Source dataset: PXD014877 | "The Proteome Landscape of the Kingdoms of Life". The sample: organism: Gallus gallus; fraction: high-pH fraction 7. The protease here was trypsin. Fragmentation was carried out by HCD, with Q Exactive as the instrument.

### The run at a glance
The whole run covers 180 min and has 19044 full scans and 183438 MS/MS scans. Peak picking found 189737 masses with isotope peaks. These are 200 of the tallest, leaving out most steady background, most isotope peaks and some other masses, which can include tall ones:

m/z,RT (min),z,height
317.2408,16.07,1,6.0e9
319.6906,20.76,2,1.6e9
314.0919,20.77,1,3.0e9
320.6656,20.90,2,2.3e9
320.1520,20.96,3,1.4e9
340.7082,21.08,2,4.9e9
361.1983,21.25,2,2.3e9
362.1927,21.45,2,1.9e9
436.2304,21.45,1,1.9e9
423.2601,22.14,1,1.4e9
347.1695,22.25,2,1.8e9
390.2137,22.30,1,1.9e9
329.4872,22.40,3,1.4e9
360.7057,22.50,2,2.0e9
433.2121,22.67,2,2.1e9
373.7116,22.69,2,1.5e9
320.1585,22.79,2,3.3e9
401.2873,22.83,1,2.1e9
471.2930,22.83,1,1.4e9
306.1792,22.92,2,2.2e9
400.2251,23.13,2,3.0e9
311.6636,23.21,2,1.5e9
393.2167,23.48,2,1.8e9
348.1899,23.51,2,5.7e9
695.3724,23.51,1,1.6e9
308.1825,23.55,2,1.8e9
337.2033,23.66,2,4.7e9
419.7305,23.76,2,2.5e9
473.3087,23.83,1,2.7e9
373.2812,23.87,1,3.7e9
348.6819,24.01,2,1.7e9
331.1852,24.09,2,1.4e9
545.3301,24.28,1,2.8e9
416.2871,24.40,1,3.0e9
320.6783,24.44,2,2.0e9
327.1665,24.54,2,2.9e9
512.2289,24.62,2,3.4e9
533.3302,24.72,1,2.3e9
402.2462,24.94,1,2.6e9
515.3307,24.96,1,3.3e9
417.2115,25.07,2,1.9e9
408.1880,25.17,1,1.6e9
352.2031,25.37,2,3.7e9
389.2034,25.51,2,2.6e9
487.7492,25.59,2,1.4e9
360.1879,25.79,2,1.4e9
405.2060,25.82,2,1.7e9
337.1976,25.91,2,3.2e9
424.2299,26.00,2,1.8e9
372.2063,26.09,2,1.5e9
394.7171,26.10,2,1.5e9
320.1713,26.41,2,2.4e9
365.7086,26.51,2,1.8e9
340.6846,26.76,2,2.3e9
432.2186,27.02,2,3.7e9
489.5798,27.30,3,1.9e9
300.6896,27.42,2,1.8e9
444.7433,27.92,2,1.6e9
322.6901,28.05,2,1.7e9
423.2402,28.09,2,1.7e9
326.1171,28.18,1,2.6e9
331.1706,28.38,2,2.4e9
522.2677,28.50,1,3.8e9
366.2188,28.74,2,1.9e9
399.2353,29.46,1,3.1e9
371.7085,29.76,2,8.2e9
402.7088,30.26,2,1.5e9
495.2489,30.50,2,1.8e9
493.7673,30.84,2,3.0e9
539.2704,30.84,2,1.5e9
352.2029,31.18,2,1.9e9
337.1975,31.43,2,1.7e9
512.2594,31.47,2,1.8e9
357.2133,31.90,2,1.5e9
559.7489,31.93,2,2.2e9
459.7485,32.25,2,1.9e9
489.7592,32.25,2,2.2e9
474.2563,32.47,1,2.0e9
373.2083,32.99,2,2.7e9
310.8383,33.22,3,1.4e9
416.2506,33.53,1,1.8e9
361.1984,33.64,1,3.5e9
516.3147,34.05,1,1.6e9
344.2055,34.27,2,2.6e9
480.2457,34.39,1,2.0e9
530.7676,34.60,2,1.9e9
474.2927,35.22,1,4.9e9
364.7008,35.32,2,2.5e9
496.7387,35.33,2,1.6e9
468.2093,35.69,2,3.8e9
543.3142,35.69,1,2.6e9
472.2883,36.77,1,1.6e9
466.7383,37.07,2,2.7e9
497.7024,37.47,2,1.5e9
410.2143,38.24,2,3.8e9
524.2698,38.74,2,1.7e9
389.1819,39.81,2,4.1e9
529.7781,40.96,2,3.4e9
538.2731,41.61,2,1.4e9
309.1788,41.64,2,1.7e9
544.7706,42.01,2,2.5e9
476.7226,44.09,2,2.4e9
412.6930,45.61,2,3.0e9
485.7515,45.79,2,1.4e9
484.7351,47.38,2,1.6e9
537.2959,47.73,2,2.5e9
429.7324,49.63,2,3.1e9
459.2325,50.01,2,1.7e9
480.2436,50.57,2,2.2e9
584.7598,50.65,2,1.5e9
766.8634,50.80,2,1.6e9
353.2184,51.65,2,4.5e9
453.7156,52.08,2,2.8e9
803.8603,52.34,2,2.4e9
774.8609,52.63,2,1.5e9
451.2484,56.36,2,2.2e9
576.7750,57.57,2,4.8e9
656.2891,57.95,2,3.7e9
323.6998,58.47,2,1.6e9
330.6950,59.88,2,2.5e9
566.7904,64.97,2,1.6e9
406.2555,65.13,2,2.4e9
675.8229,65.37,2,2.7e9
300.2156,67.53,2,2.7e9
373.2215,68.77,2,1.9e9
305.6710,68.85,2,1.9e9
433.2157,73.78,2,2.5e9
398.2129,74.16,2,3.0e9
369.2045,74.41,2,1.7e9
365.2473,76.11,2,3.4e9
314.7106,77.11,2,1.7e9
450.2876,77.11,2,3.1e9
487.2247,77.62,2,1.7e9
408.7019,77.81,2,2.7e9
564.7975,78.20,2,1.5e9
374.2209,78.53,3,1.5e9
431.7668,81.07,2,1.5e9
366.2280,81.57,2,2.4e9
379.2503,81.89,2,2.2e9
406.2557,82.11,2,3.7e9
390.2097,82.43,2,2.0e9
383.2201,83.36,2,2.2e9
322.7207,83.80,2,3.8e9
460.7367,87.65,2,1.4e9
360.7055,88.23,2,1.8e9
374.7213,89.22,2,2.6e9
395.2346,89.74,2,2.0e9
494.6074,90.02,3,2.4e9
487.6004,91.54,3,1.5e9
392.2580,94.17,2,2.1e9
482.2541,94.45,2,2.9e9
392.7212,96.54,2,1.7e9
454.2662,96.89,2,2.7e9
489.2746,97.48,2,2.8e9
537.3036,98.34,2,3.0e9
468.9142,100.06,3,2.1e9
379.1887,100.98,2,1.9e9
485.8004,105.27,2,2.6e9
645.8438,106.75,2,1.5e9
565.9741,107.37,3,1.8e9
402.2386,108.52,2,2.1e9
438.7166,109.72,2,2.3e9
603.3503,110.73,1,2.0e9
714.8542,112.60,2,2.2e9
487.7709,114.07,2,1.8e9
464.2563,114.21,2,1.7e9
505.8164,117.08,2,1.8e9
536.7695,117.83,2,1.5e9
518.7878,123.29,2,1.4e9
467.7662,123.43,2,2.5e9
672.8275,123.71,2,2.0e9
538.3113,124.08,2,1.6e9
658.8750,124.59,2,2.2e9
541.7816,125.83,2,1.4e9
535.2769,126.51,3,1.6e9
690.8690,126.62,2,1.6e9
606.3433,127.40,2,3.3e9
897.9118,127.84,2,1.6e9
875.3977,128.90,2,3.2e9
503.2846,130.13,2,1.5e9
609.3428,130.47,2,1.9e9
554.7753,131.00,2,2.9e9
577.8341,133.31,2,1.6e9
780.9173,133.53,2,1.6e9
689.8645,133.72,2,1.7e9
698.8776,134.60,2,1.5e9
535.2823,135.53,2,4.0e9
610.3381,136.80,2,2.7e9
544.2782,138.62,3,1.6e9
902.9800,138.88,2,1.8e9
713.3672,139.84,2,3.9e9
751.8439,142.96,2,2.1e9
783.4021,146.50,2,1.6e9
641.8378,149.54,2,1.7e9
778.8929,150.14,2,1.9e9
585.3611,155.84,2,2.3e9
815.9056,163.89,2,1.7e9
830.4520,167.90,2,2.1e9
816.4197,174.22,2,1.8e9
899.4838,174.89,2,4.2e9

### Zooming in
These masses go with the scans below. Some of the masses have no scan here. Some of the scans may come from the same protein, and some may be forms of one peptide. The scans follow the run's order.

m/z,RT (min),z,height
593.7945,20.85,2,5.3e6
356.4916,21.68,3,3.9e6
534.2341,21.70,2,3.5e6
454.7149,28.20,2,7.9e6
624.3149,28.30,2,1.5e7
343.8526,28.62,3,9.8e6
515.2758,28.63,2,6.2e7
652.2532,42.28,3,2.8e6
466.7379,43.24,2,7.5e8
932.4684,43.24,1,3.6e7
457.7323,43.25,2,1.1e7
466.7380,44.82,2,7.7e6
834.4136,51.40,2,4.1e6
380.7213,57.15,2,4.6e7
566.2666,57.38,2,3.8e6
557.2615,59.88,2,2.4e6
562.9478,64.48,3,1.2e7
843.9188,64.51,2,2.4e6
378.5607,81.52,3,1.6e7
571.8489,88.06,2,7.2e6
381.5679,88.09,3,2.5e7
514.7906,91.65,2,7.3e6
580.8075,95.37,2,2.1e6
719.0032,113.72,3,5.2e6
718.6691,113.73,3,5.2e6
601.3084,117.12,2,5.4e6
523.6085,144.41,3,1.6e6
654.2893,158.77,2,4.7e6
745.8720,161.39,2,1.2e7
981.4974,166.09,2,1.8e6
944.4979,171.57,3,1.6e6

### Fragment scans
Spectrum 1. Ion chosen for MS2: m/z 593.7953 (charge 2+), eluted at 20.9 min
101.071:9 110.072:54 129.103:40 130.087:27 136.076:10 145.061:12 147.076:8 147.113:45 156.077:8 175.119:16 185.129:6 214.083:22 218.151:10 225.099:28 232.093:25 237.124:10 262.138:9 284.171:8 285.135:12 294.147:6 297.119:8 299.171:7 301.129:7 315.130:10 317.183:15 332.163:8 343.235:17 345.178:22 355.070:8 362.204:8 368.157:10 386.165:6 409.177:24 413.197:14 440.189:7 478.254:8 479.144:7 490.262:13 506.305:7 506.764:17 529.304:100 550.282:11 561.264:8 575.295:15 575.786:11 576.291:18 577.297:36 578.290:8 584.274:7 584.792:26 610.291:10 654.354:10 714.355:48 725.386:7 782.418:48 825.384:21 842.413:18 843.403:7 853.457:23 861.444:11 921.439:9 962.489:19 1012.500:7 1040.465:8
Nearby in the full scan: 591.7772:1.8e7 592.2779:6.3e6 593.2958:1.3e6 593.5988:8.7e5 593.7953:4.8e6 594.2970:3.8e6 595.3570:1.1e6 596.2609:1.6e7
Sequence: SSGLQHSGAGSAK, 99%
Protein: Lamin-A (LMNA, P13648)
Annotation: y1 +K = 147.113 | y2 +A = 218.151 | y4 +GS = 362.204 | y6 +GA = 490.262 | y7 +S = 577.297 | y8 +H = 714.355 | y9 +Q = 842.413 | y10++ +L = 478.254 | y11++ +G = 506.764 | y12++ +S = 550.282 | b3 +SSG = 232.093 | b4 +L = 345.178 | b6 +QH = 610.291 | b9 +SGA = 825.384 | b9++ = 413.197 | y1-H2O = 129.103 | y1-NH3 = 130.087 | y6-NH3++ = 237.124 | b3-H2O = 214.083 | a2 = 147.076 | a4 = 317.183 | parent-H2O++ = 584.792 | int. SG = 145.061 | int. HS = 225.099 | int. GLQ = 299.171 | imm. Q = 101.071 | imm. H = 110.072

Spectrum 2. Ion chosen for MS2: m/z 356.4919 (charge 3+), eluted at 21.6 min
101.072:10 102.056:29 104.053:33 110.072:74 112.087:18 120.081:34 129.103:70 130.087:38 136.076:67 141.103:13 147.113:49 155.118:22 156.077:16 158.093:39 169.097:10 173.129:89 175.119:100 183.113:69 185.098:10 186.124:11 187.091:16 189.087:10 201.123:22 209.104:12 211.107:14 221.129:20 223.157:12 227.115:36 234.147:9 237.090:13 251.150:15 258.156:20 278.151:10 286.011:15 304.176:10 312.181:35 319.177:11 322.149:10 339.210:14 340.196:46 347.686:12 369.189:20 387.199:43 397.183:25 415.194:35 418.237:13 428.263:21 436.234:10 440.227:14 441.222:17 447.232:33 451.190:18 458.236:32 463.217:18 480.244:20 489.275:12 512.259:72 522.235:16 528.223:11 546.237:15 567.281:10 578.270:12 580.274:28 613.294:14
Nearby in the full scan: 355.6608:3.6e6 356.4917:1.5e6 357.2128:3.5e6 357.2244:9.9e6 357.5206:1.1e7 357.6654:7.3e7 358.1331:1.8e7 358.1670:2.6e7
Sequence: EREMAEM[+15.9949]R, 85%
Protein: Lamin-A (LMNA, P13648)
Annotation: y1 +R = 175.119 | y4 +AEM[+15.9949] = 522.235 | b3 +ERE = 415.194 | b4 +M = 546.237 | y1-NH3 = 158.093 | y4-CH4SO = 458.236 | b3-H2O = 397.183 | b4-H2O = 528.223 | a1 = 102.056 | a2 = 258.156 | a3 = 387.199 | imm. M = 104.053 | imm. R-NH3 = 112.087

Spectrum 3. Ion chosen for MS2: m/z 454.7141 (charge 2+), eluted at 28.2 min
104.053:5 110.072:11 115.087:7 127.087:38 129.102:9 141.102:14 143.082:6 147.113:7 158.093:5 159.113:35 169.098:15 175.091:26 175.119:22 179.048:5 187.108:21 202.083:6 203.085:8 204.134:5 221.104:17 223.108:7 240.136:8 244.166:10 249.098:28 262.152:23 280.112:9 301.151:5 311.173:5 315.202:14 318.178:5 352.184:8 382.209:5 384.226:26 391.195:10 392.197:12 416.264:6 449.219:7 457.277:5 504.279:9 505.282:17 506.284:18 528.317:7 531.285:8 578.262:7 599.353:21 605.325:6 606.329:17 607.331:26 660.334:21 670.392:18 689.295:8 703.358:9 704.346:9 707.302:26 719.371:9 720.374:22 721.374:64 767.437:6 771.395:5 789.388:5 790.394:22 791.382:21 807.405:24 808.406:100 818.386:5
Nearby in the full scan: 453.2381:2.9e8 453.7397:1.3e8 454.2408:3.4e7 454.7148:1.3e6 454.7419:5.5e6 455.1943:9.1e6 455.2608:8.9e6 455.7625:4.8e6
Sequence: [-17.0265]-QHEDQIR, 65%
Protein: Lamin-A (LMNA, P13648), if the peptide is right
Annotation: y1 +R = 175.119 | y3 +QI = 416.264 | y4 +D = 531.285 | y5 +E = 660.334 | b2 +[-17.0265]-QH = 249.098 | y1-NH3 = 158.093 | a2 = 221.104 | imm. H = 110.072

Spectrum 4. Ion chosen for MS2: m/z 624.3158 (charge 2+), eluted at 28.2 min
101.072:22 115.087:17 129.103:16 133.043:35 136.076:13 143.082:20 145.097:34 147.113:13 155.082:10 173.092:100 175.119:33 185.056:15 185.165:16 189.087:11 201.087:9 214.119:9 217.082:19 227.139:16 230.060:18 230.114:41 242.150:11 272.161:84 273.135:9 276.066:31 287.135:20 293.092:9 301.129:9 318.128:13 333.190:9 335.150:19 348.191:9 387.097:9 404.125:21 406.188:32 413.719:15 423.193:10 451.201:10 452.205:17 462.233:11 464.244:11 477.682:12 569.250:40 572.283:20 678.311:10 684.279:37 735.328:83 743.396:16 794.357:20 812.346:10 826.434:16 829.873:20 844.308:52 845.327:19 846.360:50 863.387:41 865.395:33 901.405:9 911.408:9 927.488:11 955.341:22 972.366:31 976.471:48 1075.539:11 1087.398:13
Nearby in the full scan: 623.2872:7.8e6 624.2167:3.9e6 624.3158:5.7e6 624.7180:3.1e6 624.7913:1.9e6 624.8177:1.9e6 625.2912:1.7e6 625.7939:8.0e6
Sequence: TAVIQGSENNSK, 99%
Protein: ATP binding cassette subfamily D member 2 (ABCD2, A0A1D5PHR1)
Annotation: y1 +K = 147.113 | y3 +NS = 348.191 | y4 +N = 462.233 | y6 +SE = 678.311 | y7 +G = 735.328 | y8 +Q = 863.387 | y9 +I = 976.471 | y10 +V = 1075.539 | b2 +TA = 173.092 | b3 +V = 272.161 | y1-H2O = 129.103 | y8-NH3 = 846.360 | y8-H2O++ = 423.193 | b2-H2O = 155.082 | a2 = 145.097 | imm. Q = 101.072
Probably mixed in: C[+57.0215]DQC[+57.0215]DYAC[+57.0215]R (2+), giving y1 = 175.119 | b2 = 276.066 | y2 = 335.150 | b3 = 404.125 | y3 = 406.188 | y4 = 569.250 | y5 = 684.279 | y6 = 844.308 | y7 = 972.366 | y8 = 1087.398

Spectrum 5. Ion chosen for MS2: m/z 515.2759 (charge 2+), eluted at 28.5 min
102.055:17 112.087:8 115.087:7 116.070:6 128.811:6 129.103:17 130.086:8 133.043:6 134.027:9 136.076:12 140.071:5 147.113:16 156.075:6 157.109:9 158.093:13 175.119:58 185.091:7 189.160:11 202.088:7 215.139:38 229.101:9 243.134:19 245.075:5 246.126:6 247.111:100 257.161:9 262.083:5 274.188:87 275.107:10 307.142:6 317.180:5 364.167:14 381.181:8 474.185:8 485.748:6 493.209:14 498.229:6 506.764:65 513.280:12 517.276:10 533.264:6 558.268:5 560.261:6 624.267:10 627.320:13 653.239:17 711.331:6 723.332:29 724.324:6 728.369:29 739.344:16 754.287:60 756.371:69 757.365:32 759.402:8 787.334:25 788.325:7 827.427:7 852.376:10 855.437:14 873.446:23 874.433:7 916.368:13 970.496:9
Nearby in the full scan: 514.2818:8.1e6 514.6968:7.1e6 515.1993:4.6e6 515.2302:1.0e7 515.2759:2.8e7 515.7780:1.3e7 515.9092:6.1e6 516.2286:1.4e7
Sequence: RNLENEVR, 99%
Protein: Lamin-A (LMNA, P13648)
Annotation: y1 +R = 175.119 | y2 +V = 274.188 | y4 +NE = 517.276 | y6 +LE = 759.402 | y7 +N = 873.446 | b4 = 513.280 | b5 +N = 627.320 | b6 +E = 756.371 | b7 +V = 855.437 | y1-H2O = 157.109 | y1-NH3 = 158.093 | y2-NH3 = 257.161 | b6-NH3 = 739.344 | a6 = 728.369 | parent-NH3++ = 506.764 | imm. E = 102.055 | imm. R-NH3 = 112.087

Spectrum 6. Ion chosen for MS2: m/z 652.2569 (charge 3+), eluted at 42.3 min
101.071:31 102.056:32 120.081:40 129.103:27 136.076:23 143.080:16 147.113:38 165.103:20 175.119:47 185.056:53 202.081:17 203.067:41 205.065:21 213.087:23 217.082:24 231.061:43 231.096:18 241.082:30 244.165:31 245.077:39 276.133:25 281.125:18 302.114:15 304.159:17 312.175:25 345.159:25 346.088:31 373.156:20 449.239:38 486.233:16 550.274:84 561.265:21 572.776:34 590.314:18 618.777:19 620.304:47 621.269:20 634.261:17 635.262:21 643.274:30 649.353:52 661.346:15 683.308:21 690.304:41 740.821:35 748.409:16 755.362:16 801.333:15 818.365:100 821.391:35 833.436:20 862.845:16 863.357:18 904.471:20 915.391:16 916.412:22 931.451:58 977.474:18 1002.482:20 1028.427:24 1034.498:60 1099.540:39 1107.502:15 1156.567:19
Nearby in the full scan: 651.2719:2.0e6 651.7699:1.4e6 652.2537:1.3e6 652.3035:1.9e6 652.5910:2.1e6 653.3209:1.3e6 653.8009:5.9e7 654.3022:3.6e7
Sequence: DDDEDEEDDEVSIHHR, 99%
Protein: Lamin-A (LMNA, P13648)
Annotation: y1 +R = 175.119 | y2 +H = 312.175 | y3 +H = 449.239 | y5 +SI = 649.353 | y6 +V = 748.409 | y9 +DDE = 1107.502 | y10++ +E = 618.777 | y11++ +E = 683.308 | y12++ +D = 740.821 | y14++ +DE = 862.845 | b2 +DD = 231.061 | b3 +D = 346.088 | a2 = 203.067 | imm. E = 102.056

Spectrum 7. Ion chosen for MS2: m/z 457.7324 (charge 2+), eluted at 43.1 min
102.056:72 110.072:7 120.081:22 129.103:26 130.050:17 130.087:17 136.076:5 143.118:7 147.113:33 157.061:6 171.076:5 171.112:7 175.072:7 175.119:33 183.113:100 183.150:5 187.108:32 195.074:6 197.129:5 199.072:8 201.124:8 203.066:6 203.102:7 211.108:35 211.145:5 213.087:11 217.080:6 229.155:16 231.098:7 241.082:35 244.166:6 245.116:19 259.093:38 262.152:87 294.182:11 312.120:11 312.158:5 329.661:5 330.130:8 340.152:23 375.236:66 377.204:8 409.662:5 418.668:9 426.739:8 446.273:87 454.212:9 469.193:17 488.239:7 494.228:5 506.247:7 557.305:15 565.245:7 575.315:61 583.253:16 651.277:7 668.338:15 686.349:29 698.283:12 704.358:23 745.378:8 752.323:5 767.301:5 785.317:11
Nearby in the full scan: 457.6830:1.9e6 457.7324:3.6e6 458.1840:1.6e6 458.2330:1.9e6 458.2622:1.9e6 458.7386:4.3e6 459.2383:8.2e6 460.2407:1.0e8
Sequence: EVE[-18.0106]EALSR, 60%; or E[-18.0106]VEEALSR, 25%; or EVEE[-18.0106]ALSR, 5%
The site of the modification is ambiguous.
Protein: Lamin-A (LMNA, P13648)
Annotation, assuming the first: y1 +R = 175.119 | y2 +S = 262.152 | y3 +L = 375.236 | y4 +A = 446.273 | y5 +E = 575.315 | y6 +E[-18.0106] = 686.349 | b3 +EVE[-18.0106] = 340.152 | b4 +E = 469.193 | y5-H2O = 557.305 | y6-H2O = 668.338 | b2-H2O = 211.108 | a1 = 102.056 | a2 = 201.124 | a3 = 312.158 | int. E[-18.0106]E-CO = 213.087 | int. E[-18.0106]E = 241.082 | int. E[-18.0106]EA = 312.120

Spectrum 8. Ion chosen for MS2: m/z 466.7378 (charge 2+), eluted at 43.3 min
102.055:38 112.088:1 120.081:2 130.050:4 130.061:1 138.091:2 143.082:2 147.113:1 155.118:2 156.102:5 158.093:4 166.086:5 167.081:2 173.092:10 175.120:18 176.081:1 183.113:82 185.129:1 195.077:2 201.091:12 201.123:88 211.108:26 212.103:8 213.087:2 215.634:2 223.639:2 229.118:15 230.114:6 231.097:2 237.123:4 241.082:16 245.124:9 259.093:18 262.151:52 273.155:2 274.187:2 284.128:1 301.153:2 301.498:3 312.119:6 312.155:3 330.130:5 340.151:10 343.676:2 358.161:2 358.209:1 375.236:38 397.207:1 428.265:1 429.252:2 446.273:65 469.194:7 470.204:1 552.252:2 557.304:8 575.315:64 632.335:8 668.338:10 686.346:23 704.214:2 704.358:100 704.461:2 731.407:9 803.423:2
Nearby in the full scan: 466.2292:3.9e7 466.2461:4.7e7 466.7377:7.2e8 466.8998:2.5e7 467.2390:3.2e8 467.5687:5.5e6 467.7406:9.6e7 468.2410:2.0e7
Sequence: EVEEALSR, 98%
Protein: Lamin-A (LMNA, P13648)
Annotation: y1 +R = 175.120 | y2 +S = 262.151 | y3 +L = 375.236 | y4 +A = 446.273 | y4++ = 223.639 | y5 +E = 575.315 | y6 +E = 704.358 | y7 +V = 803.423 | b2 +EV = 229.118 | b3 +E = 358.161 | y1-NH3 = 158.093 | y2-NH3 = 245.124 | y3-NH3 = 358.209 | y4-H2O = 428.265 | y5-H2O = 557.304 | y6-H2O = 686.346 | y6-H2O++ = 343.676 | b2-H2O = 211.108 | b3-H2O = 340.151 | b4-H2O = 469.194 | a1 = 102.055 | a2 = 201.123 | int. AL = 185.129 | int. EE-CO = 231.097 | int. EE-H2O = 241.082 | int. EE = 259.093 | int. EEA-H2O = 312.119 | int. EEA = 330.130 | imm. R-NH3 = 112.088

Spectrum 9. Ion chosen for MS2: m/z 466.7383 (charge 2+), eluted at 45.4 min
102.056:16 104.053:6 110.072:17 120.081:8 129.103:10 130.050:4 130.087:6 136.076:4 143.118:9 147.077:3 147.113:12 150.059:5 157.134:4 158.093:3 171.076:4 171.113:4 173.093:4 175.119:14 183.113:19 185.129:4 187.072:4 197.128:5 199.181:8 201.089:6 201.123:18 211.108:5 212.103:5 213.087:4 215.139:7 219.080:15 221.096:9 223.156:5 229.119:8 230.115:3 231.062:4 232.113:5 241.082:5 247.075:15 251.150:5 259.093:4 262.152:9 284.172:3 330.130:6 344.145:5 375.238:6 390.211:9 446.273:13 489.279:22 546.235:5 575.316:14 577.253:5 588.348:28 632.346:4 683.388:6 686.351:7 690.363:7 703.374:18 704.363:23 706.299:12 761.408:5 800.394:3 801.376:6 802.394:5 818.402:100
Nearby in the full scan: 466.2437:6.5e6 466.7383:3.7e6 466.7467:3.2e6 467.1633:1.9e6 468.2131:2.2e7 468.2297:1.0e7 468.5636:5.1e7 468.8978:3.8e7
Same precursor as scan 8, but 2 min later. Shared peaks include scan 8's b2, y1, y2, y3, y4, y5 and y6.
Sequence: EVEEALSR, 98%
Protein: Lamin-A (LMNA, P13648)
Annotation: y1 +R = 175.119 | y2 +S = 262.152 | y3 +L = 375.238 | y4 +A = 446.273 | y5 +E = 575.316 | y6 +E = 704.363 | b2 +EV = 229.119 | y1-NH3 = 158.093 | y6-H2O = 686.351 | b2-H2O = 211.108 | a1 = 102.056 | a2 = 201.123 | int. EEA = 330.130

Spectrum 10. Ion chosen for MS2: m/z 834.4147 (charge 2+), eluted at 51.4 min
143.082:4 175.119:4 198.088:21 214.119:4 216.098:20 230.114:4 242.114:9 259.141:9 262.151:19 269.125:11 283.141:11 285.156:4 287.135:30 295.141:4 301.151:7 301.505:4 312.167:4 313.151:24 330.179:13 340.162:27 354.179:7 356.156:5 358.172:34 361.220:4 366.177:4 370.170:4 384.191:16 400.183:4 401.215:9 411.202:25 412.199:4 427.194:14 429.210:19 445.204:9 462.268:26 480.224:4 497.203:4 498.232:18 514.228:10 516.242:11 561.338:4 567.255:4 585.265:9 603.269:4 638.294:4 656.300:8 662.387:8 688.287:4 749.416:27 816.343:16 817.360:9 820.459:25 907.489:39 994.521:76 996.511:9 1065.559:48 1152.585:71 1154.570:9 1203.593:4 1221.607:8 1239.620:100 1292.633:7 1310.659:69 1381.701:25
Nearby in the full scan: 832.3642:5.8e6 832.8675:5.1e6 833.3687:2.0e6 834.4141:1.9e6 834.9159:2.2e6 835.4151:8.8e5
Sequence: GSAAAASSASSASTVTVSR, 99%
Protein: Lamin-A (LMNA, P13648)
Annotation: y1 +R = 175.119 | y2 +S = 262.151 | y3 +V = 361.220 | y4 +T = 462.268 | y5 +V = 561.338 | y6 +T = 662.387 | y7 +S = 749.416 | y8 +A = 820.459 | y9 +S = 907.489 | y10 +S = 994.521 | y11 +A = 1065.559 | y12 +S = 1152.585 | y13 +S = 1239.620 | y14 +A = 1310.659 | y15 +A = 1381.701 | b3 +GSA = 216.098 | b4 +A = 287.135 | b5 +A = 358.172 | b6 +A = 429.210 | b7 +S = 516.242 | b8 +S = 603.269 | y13-H2O = 1221.607 | y14-H2O = 1292.633 | b3-H2O = 198.088 | b4-H2O = 269.125 | b5-H2O = 340.162 | b6-H2O = 411.202 | b7-H2O = 498.232 | b8-H2O = 585.265 | b9-H2O = 656.300 | a4 = 259.141 | a5 = 330.179 | a6 = 401.215 | int. AA = 143.082 | int. AAA = 214.119 | int. SAA = 230.114 | int. AAAA = 285.156 | int. SAAA = 301.151

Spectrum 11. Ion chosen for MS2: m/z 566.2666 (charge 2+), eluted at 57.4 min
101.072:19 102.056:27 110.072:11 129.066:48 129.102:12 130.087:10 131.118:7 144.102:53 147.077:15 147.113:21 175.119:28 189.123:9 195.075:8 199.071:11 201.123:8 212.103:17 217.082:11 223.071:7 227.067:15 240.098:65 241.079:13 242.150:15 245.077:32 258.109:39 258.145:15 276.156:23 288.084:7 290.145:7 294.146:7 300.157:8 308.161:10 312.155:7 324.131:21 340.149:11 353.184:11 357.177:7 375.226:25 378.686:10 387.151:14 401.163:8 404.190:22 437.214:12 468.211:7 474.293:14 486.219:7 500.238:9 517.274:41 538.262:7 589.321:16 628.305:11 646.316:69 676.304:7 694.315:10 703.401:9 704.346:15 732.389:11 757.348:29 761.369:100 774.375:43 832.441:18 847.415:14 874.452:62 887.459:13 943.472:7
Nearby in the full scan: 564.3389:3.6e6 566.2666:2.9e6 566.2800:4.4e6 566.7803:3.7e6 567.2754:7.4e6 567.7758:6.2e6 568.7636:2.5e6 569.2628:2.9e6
Sequence: EDLQELNDR, 99%
Protein: Lamin-A (LMNA, P13648)
Annotation: y1 +R = 175.119 | y2 +D = 290.145 | y3 +N = 404.190 | y4 +L = 517.274 | y5 +E = 646.316 | y6 +Q = 774.375 | y7 +L = 887.459 | b2 +ED = 245.077 | b4 +LQ = 486.219 | y5-H2O = 628.305 | y6-NH3 = 757.348 | y6-H2O++ = 378.686 | b2-H2O = 227.067 | b3-H2O = 340.149 | b4-H2O = 468.211 | a1 = 102.056 | a2 = 217.082 | int. DLQ = 357.177 | imm. Q = 101.072
Probably mixed in: EQLGDDVVEK (2+), giving y1 = 147.113 | b2 = 258.109 | y2 = 276.156 | y3 = 375.226 | y4 = 474.293 | y5 = 589.321 | y6 = 704.346 | y7 = 761.369 | y8 = 874.452

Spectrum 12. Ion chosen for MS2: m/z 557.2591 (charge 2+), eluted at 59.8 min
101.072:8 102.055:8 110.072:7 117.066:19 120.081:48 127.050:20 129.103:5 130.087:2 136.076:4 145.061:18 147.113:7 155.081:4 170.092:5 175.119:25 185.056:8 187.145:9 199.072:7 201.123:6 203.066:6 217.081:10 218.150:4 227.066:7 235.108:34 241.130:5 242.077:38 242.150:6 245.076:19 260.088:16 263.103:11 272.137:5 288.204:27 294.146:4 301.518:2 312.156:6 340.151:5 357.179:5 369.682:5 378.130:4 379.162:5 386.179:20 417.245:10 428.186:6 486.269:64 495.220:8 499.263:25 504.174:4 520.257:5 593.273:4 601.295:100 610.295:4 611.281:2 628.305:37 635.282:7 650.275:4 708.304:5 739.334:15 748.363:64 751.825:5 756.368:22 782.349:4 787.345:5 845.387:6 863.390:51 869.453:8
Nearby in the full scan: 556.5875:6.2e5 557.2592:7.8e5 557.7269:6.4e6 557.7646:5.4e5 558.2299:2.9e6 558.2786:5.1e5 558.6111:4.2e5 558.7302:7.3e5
Against scan 11, the neutral mass is about 18.02 Da lighter. Recurring here: that scan's b2 and y1. Moved by the same mass: scan 11's y2 to 272.137, y3 to 386.179, y4 to 499.263, y5 to 628.305, y6 to 756.368.
Sequence: EDLQELND[-18.0106]R, 90%
Protein: Lamin-A (LMNA, P13648)
Annotation: y1 +R = 175.119 | y2 +D[-18.0106] = 272.137 | y3 +N = 386.179 | y4 +L = 499.263 | y5 +E = 628.305 | y6 +Q = 756.368 | y7 +L = 869.453 | b2 +ED = 245.076 | y4-H2O++ = 241.130 | y5-H2O = 610.295 | y5-NH3 = 611.281 | y6-NH3 = 739.334 | y6-H2O++ = 369.682 | b2-H2O = 227.066 | b3-H2O = 340.151 | a1 = 102.055 | a2 = 217.081 | int. DLQ = 357.179 | imm. Q = 101.072

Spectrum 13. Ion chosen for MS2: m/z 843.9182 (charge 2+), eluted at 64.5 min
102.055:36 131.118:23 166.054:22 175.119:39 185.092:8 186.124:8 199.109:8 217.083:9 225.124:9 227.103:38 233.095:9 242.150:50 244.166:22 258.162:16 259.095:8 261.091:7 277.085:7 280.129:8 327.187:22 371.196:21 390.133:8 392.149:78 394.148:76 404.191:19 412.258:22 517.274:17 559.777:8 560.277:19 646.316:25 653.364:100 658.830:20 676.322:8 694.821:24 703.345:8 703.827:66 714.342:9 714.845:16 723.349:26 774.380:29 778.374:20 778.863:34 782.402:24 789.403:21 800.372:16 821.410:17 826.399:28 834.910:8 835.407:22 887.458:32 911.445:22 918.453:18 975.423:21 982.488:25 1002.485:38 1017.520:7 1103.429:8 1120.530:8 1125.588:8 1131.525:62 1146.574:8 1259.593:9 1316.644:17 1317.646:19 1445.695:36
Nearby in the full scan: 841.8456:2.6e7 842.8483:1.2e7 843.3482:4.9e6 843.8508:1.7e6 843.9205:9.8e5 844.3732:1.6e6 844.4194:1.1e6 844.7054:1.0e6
Compared with scan 11, the neutral mass is about 555.30 Da heavier. Shared peaks include that scan's y1, y3, y4, y5, y6 and y7. Moved by the same mass: scan 11's b2 to 800.372 (b6 here).
Sequence: LQEK[+57.0215]EDLQELNDR, 90%
Protein: Lamin-A (LMNA, P13648)
Annotation: y1 +R = 175.119 | y3 +ND = 404.191 | y4 +L = 517.274 | y5 +E = 646.316 | y6 +Q = 774.380 | y7 +L = 887.458 | y8 +D = 1002.485 | y9 +E = 1131.525 | y10 +K[+57.0215] = 1316.644 | y10++ = 658.830 | y11 +E = 1445.695 | y11++ = 723.349 | b2 +LQ = 242.150 | b3 +E = 371.196 | b6 +K[+57.0215]ED = 800.372 | y11-H2O++ = 714.342 | y11-NH3++ = 714.845 | y12-H2O++ = 778.374 | y12-NH3++ = 778.863 | b2-NH3 = 225.124 | parent-H2O++ = 834.910 | parent-NH3++ = 835.407 | imm. E = 102.055 | y10 M+1 = 1317.646

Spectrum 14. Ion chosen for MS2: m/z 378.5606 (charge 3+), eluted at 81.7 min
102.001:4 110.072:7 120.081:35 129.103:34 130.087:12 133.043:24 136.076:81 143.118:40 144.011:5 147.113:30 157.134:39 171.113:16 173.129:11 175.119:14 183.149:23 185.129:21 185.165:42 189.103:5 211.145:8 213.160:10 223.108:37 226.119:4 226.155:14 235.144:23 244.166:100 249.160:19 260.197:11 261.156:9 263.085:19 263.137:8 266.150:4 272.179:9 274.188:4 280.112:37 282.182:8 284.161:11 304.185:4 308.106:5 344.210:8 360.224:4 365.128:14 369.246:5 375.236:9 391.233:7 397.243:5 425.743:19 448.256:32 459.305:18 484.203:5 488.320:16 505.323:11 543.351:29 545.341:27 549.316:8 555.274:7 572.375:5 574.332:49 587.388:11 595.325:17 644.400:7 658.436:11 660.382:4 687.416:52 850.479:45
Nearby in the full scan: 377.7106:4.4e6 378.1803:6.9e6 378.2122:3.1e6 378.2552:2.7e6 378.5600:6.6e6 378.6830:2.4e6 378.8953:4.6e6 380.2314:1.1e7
Sequence: LAVYIDK[+57.0215]VR, 75%
Protein: Lamin-A (LMNA, P13648) (or a close relative), if the peptide is right
Annotation: y1 +R = 175.119 | y2 +V = 274.188 | y3 +K[+57.0215] = 459.305 | y4 +D = 574.332 | y5 +I = 687.416 | y5++ = 344.210 | y6 +Y = 850.479 | y6++ = 425.743 | b2 +LA = 185.129 | a2 = 157.134 | imm. Y = 136.076

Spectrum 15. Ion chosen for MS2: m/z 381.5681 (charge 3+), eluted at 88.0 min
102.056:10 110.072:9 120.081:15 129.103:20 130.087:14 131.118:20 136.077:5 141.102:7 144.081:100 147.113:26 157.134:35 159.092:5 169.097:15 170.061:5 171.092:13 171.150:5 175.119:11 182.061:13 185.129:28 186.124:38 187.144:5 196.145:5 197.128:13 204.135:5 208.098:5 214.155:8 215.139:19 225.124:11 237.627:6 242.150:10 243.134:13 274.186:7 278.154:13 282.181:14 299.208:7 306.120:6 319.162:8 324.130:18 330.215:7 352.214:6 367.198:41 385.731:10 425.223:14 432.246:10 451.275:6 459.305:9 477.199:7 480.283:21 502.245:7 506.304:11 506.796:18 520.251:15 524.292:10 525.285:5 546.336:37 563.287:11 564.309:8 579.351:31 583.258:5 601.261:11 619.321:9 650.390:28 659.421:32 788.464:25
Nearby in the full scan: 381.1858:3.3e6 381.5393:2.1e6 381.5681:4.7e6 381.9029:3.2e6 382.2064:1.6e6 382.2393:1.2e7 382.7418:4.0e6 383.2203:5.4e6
Sequence: LQLELSK[+57.0215]VR, 90%
Protein: Lamin-A (LMNA, P13648)
Annotation: y1 +R = 175.119 | y2 +V = 274.186 | y3 +K[+57.0215] = 459.305 | y4 +S = 546.336 | y5 +L = 659.421 | y5++ = 330.215 | y6 +E = 788.464 | y7++ +L = 451.275 | b2 +LQ = 242.150 | y6-H2O++ = 385.731 | y8-H2O++ = 506.304 | y8-NH3++ = 506.796 | b2-NH3 = 225.124 | b5-H2O = 579.351 | a2 = 214.155 | imm. E = 102.056

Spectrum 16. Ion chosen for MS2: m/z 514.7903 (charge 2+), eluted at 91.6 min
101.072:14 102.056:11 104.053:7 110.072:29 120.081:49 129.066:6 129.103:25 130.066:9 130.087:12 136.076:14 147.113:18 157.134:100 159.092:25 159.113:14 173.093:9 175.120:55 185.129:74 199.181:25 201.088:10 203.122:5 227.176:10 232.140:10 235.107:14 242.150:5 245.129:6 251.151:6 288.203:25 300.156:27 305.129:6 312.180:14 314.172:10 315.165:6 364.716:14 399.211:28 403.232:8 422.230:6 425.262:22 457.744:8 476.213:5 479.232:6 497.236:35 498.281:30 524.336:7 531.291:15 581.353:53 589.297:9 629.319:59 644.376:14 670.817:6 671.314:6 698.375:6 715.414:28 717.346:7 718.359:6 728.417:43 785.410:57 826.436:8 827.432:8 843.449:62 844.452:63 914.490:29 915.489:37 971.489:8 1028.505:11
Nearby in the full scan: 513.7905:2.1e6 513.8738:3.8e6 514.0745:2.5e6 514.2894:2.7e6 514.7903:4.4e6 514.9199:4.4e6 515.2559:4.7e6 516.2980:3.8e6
Sequence: LAEALQDLR, 99%
Protein: Lamin-A (LMNA, P13648)
Annotation: y1 +R = 175.120 | y2 +L = 288.203 | y3 +D = 403.232 | y4 +Q = 531.291 | y5 +L = 644.376 | y6 +A = 715.414 | y7 +E = 844.452 | y8 +A = 915.489 | b2 +LA = 185.129 | b3 +E = 314.172 | y7-H2O = 826.436 | y7-NH3 = 827.432 | a2 = 157.134 | imm. Q = 101.072 | imm. E = 102.056

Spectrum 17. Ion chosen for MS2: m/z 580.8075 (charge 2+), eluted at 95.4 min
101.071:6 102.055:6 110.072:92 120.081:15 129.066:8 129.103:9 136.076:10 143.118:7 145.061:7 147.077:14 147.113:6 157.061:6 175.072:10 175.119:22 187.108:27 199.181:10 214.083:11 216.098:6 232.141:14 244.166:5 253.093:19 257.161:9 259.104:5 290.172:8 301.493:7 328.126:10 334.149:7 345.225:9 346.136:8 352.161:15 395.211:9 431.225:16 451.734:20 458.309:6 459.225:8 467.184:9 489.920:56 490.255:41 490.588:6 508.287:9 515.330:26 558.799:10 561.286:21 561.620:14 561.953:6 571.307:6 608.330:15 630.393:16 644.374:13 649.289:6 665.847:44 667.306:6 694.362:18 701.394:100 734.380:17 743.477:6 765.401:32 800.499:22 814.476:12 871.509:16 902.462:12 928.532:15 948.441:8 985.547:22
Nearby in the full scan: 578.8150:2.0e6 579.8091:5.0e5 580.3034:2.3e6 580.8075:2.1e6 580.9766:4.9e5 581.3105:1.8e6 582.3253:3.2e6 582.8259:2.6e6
Sequence: SSGGGIGEGLLGR isolated at M+1, 99%
Protein: Lamin-A (LMNA, P13648)
Annotation: y1 +R = 175.119 | y2 +G = 232.141 | y3 +L = 345.225 | y4 +L = 458.309 | y5 +G = 515.330 | y6 +E = 644.374 | y7 +G = 701.394 | y8 +I = 814.476 | y9 +G = 871.509 | y11 +GG = 985.547 | b2 +SS = 175.072 | b5 +GGG = 346.136 | b6 +I = 459.225 | b2-H2O = 157.061 | b3-H2O = 214.083 | b5-H2O = 328.126 | a2 = 147.077 | a6 = 431.225 | parent-H2O++ = 571.307 | int. SGGG = 259.104 | imm. E = 102.055

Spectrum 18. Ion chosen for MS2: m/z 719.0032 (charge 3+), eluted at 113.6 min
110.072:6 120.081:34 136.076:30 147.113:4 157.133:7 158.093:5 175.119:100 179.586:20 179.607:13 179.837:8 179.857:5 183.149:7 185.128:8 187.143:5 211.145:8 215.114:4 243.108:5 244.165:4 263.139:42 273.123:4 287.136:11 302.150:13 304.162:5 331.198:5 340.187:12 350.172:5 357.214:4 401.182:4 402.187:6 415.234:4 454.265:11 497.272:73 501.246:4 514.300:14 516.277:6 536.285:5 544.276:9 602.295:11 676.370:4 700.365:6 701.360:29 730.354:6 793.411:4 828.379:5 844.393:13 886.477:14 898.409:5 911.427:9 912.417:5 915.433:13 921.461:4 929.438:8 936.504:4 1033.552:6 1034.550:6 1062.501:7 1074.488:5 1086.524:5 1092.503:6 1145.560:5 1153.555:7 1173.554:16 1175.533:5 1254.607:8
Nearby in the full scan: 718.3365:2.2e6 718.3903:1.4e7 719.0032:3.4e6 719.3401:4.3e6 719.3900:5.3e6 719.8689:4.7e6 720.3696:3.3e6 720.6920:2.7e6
Sequence: LVDHAYETYFANQTYYR isolated at M+1, 99%
Protein: ATP binding cassette subfamily D member 2 (ABCD2, A0A1D5PHR1)
Annotation: y1 +R = 175.119 | y3 +YY = 501.246 | y4 +T = 602.295 | y5 +Q = 730.354 | y6 +N = 844.393 | y7 +A = 915.433 | y8 +F = 1062.501 | b5 = 536.285 | b8 +YET = 929.438 | b9 +Y = 1092.503 | y1-NH3 = 158.093 | y7-NH3 = 898.409 | b8-H2O = 911.427 | b9-H2O = 1074.488 | imm. H = 110.072 | imm. F = 120.081 | imm. Y = 136.076

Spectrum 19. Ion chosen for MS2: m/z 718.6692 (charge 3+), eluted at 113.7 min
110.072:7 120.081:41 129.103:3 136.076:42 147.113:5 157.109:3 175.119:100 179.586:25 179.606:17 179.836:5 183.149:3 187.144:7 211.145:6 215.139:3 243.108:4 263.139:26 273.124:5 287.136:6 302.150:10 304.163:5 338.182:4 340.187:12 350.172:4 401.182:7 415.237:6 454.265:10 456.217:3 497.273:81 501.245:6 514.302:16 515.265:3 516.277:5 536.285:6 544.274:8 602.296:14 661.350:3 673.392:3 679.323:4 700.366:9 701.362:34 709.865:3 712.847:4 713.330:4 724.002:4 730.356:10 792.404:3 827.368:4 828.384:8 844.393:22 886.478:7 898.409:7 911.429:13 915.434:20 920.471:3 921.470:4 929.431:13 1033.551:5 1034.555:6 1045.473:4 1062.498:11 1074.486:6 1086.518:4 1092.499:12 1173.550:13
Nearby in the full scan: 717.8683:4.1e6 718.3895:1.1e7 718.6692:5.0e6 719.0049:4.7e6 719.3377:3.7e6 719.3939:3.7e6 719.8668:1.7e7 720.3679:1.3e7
Sequence: LVDHAYETYFANQTYYR, 99%
Protein: ATP binding cassette subfamily D member 2 (ABCD2, A0A1D5PHR1)
Annotation: y1 +R = 175.119 | y2 +Y = 338.182 | y3 +Y = 501.245 | y4 +T = 602.296 | y5 +Q = 730.356 | y6 +N = 844.393 | y7 +A = 915.434 | y8 +F = 1062.498 | b5 = 536.285 | b6++ +Y = 350.172 | b7 +E = 828.384 | b8 +T = 929.431 | b9 +Y = 1092.499 | b14++ = 827.368 | y1-H2O = 157.109 | y5-NH3 = 713.330 | y7-NH3 = 898.409 | y8-NH3 = 1045.473 | b8-H2O = 911.429 | b8-H2O++ = 456.217 | b9-H2O = 1074.486 | int. NQ = 243.108 | imm. H = 110.072 | imm. F = 120.081 | imm. Y = 136.076

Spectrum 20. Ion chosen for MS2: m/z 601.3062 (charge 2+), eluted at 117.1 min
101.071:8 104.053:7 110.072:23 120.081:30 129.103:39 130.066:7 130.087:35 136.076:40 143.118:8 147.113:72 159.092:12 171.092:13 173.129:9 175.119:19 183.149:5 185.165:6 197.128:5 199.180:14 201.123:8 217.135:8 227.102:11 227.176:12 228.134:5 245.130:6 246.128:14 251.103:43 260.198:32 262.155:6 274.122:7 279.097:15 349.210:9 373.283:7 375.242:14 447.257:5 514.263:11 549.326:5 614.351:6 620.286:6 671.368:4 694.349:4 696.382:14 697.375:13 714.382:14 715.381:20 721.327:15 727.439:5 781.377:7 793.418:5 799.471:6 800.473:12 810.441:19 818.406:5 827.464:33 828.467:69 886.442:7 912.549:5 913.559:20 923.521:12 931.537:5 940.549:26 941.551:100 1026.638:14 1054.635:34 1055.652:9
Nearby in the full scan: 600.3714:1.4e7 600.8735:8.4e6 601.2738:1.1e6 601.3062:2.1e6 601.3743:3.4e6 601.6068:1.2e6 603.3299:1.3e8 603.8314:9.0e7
Sequence: DYLNFTVTTK, 99%
Protein: Transcription activation suppressor family member 2 (FAM208B, A0A8V0XW89)
Annotation: y1 +K = 147.113 | y3 +TT = 349.210 | y5 +TV = 549.326 | y7 +NF = 810.441 | y8 +L = 923.521 | b2 +DY = 279.097 | y1-H2O = 129.103 | y1-NH3 = 130.087 | y7-NH3 = 793.418 | a2 = 251.103 | imm. F = 120.081 | imm. Y = 136.076

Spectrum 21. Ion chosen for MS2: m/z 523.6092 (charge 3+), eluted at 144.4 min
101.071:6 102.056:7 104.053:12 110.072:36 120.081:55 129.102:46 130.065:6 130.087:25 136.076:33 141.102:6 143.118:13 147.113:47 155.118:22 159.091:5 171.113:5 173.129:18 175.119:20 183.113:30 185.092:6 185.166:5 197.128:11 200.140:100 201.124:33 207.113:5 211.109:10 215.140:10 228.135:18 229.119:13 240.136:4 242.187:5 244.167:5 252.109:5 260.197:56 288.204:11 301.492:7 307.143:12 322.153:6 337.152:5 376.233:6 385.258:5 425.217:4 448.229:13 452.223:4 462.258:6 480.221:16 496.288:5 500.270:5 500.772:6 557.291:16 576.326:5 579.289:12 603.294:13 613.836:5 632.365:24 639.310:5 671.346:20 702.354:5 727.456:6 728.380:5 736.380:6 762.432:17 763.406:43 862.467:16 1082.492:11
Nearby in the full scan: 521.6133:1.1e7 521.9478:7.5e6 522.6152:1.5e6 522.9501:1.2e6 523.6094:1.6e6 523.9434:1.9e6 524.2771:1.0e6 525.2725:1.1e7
Sequence: NLDINHVMGLSDLK, 99%
Protein: Transcription activation suppressor family member 2 (FAM208B, A0A8V0XW89)
Annotation: y1 +K = 147.113 | y2 +L = 260.197 | y4 +SD = 462.258 | y6 +GL = 632.365 | y7 +M = 763.406 | y8 +V = 862.467 | y9++ +H = 500.270 | y10++ +N = 557.291 | y11++ +I = 613.836 | y12++ +D = 671.346 | b2 +NL = 228.135 | y1-H2O = 129.102 | y1-NH3 = 130.087 | y2-H2O = 242.187 | b2-NH3 = 211.109 | a2 = 200.140 | int. GL-CO = 143.118 | int. GL = 171.113 | int. LS-CO = 173.129 | int. LS-H2O = 183.113 | int. LS = 201.124 | int. LD = 229.119 | int. NH = 252.109 | int. DINH = 480.221 | imm. M = 104.053 | imm. H = 110.072

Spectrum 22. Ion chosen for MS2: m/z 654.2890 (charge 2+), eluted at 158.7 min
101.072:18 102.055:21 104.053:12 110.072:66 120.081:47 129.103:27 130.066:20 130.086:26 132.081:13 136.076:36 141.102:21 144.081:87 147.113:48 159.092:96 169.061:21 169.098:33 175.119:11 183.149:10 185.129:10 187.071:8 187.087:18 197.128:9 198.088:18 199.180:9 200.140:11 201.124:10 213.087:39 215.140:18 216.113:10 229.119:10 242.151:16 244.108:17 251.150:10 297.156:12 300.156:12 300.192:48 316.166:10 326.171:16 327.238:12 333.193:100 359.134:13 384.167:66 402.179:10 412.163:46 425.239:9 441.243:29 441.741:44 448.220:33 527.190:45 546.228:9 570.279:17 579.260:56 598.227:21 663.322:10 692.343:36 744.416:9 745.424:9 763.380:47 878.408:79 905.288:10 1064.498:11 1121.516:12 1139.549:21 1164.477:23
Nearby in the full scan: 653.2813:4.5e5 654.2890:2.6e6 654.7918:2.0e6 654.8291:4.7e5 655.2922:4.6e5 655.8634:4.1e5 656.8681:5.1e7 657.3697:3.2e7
Sequence: EGGWDAIMDWK, 99%
Protein: ATP binding cassette subfamily D member 2 (ABCD2, A0A1D5PHR1)
Annotation: y1 +K = 147.113 | y2 +W = 333.193 | y3 +D = 448.220 | y4 +M = 579.260 | y5 +I = 692.343 | y6 +A = 763.380 | y7 +D = 878.408 | y8 +W = 1064.498 | y9 +G = 1121.516 | b2 +EG = 187.071 | y1-H2O = 129.103 | y1-NH3 = 130.086 | y2-NH3 = 316.166 | b2-H2O = 169.061 | b4-H2O = 412.163 | b5-H2O = 527.190 | b6-H2O = 598.227 | a1 = 102.055 | int. AI = 185.129 | int. GW-CO = 216.113 | int. GW = 244.108 | int. DAI = 300.156 | int. GWD = 359.134 | imm. M = 104.053 | imm. W = 159.092

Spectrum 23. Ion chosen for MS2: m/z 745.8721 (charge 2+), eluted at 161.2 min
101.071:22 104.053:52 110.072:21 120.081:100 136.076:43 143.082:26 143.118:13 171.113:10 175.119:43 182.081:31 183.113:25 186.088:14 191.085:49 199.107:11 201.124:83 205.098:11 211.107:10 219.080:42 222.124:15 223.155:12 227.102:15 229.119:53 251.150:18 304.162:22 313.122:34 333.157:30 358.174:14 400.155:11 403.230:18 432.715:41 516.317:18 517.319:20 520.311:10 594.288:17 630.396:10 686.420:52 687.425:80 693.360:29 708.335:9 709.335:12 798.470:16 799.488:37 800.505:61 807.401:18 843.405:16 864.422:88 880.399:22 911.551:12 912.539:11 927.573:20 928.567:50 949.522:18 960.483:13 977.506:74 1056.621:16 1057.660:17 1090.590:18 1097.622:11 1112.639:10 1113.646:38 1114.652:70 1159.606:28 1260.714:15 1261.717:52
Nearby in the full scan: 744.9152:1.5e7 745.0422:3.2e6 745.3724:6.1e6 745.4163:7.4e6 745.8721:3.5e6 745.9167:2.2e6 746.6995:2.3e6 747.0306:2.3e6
Sequence: GQEQALRFEQER, 40%; or ERVGEAREELM[+15.9949]R, 10%
More than one sequence is compatible with the scan.
Protein: NEDD4-binding protein 3 (N4BP3, O15049, Homo sapiens), if the peptide is right
Annotation, assuming the first: y1 +R = 175.119 | y2 +E = 304.162 | y5 +FEQ = 708.335 | y6 +R = 864.422 | y6++ = 432.715 | y7 +L = 977.506 | b2 +GQ = 186.088 | b10++ = 594.288 | y7-NH3 = 960.483 | y9-NH3 = 1159.606 | imm. Q = 101.071 | imm. F = 120.081

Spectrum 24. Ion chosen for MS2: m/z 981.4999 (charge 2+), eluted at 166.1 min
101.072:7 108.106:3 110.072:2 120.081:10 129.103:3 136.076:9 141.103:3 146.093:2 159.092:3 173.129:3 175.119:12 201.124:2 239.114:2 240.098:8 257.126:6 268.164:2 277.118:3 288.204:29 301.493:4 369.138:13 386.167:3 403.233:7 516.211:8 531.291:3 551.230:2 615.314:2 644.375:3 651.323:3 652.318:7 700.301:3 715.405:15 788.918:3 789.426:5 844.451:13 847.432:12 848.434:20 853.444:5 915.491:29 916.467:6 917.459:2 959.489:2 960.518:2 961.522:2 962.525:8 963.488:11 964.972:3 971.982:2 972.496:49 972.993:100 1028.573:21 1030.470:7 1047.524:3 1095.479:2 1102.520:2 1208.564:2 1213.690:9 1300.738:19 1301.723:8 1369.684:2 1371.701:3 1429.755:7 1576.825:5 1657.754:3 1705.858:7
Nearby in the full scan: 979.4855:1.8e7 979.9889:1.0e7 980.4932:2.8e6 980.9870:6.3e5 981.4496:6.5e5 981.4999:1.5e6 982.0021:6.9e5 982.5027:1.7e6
Compared with scan 16, the neutral mass is about 933.42 Da heavier. Recurring here: that scan's y1, y2, y3, y4, y5, y6, y7 and y8.
Sequence: QQEFESK[+57.0215]LAEALQDLR, 90%
Protein: Lamin-A (LMNA, P13648)
Annotation: y1 +R = 175.119 | y2 +L = 288.204 | y3 +D = 403.233 | y4 +Q = 531.291 | y5 +L = 644.375 | y6 +A = 715.405 | y7 +E = 844.451 | y8 +A = 915.491 | y9 +L = 1028.573 | y10 +K[+57.0215] = 1213.690 | y11 +S = 1300.738 | y12 +E = 1429.755 | y13 +F = 1576.825 | y13++ = 788.918 | y14 +E = 1705.858 | y14++ = 853.444 | y15++ +Q = 917.459 | b2 +QQ = 257.126 | b3 +E = 386.167 | b8 = 1047.524 | b2-H2O = 239.114 | b2-NH3 = 240.098 | b3-NH3 = 369.138 | b4-NH3 = 516.211 | b8-NH3 = 1030.470 | b14-NH3 = 1657.754 | a1 = 101.072 | parent-H2O++ = 972.496 | parent-NH3++ = 972.993 | int. EF = 277.118 | imm. F = 120.081

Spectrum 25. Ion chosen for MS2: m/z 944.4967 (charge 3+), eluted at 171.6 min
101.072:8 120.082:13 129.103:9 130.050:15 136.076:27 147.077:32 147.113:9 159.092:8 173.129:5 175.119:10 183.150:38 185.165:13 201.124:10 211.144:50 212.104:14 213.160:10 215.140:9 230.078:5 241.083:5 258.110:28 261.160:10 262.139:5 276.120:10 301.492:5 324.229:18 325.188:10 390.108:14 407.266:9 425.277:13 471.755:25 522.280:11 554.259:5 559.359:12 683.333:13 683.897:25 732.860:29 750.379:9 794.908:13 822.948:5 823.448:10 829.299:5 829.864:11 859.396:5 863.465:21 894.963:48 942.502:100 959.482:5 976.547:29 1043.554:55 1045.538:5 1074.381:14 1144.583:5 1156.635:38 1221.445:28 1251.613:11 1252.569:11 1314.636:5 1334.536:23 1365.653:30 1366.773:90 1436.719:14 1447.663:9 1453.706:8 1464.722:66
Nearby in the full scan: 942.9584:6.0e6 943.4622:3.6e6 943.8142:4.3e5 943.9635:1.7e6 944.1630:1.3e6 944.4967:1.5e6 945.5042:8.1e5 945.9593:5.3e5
Sequence: VIDVEHGIIC[+57.0215]DNVPIITPNGDVVVSR isolated at M+1, 90%
Protein: ATP binding cassette subfamily D member 2 (ABCD2, A0A1D5PHR1)
Annotation: y1 +R = 175.119 | y5 = 559.359 | y9 = 942.502 | y9++ = 471.755 | y10 +T = 1043.554 | y10++ = 522.280 | y11 +I = 1156.635 | y13 +PI = 1366.773 | y13++ = 683.897 | b2 +VI = 213.160 | b7 = 750.379 | b8 +I = 863.465 | b9 +I = 976.547 | b11 +C[+57.0215]D = 1251.613 | b12 +N = 1365.653 | b12++ = 683.333 | b13 +V = 1464.722 | b13++ = 732.860 | a2 = 185.165 | a13 = 1436.719 | int. PI-CO = 183.150 | int. PI = 211.144 | int. PN = 212.104 | int. IT = 215.140 | int. DN = 230.078 | int. PII = 324.229 | int. C[+57.0215]DN = 390.108 | int. PIIT = 425.277

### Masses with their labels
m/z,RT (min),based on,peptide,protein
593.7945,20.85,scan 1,SSGLQHSGAGSAK,LMNA
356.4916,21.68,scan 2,EREMAEM[+15.9949]R,LMNA
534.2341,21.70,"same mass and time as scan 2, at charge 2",EREMAEM[+15.9949]R,LMNA
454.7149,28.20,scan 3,[-17.0265]-QHEDQIR (uncertain),"LMNA, if the peptide is right"
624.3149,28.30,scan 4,TAVIQGSENNSK,ABCD2
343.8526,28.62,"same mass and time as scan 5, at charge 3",RNLENEVR,LMNA
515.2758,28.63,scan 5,RNLENEVR,LMNA
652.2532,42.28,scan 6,DDDEDEEDDEVSIHHR,LMNA
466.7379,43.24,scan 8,EVEEALSR,LMNA
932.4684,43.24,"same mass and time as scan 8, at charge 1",EVEEALSR,LMNA
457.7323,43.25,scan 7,EVE[-18.0106]EALSR (site uncertain),LMNA
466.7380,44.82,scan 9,EVEEALSR,LMNA
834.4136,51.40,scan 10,GSAAAASSASSASTVTVSR,LMNA
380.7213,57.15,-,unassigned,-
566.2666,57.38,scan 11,EDLQELNDR,LMNA
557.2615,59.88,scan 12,EDLQELND[-18.0106]R,LMNA
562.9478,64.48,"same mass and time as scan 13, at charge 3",LQEK[+57.0215]EDLQELNDR,LMNA
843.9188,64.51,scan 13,LQEK[+57.0215]EDLQELNDR,LMNA
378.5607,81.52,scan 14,LAVYIDK[+57.0215]VR (uncertain),"LMNA (or a close relative), if the peptide is right"
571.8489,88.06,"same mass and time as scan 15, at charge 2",LQLELSK[+57.0215]VR,LMNA
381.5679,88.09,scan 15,LQLELSK[+57.0215]VR,LMNA
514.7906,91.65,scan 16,LAEALQDLR,LMNA
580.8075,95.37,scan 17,SSGGGIGEGLLGR isolated at M+1,LMNA
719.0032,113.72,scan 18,LVDHAYETYFANQTYYR isolated at M+1,ABCD2
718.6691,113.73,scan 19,LVDHAYETYFANQTYYR,ABCD2
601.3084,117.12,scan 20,DYLNFTVTTK,FAM208B
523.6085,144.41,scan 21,NLDINHVMGLSDLK,FAM208B
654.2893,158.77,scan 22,EGGWDAIMDWK,ABCD2
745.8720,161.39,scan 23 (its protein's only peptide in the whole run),GQEQALRFEQER (only a guess),"N4BP3, if the peptide is right (rests on one peptide)"
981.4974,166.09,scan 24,QQEFESK[+57.0215]LAEALQDLR,LMNA
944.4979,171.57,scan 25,VIDVEHGIIC[+57.0215]DNVPIITPNGDVVVSR isolated at M+1,ABCD2

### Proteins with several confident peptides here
- Scans 1, 2, 5, 6, 7, 8, 9, 10, 11, 12, 13, 15, 16, 17 and 24: 12 peptides of Lamin-A (LMNA, P13648). These scans cover residues 28-40, 101-109, 155-162, 233-248, 321-328, 341-348, 400-412, 552-567, 601-619 and 623-635 of its 657 residues. Scans 3 and 14 may belong here too.
- Scans 4, 18, 19, 22 and 25: 4 peptides of ATP binding cassette subfamily D member 2 (ABCD2, A0A1D5PHR1). These scans cover residues 170-186, 434-445, 464-489 and 589-599 of its 730 residues.
- Scans 20 and 21: 2 peptides of Transcription activation suppressor family member 2 (FAM208B, A0A8V0XW89). These scans cover residues 281-294 and 2055-2064 of its 2555 residues.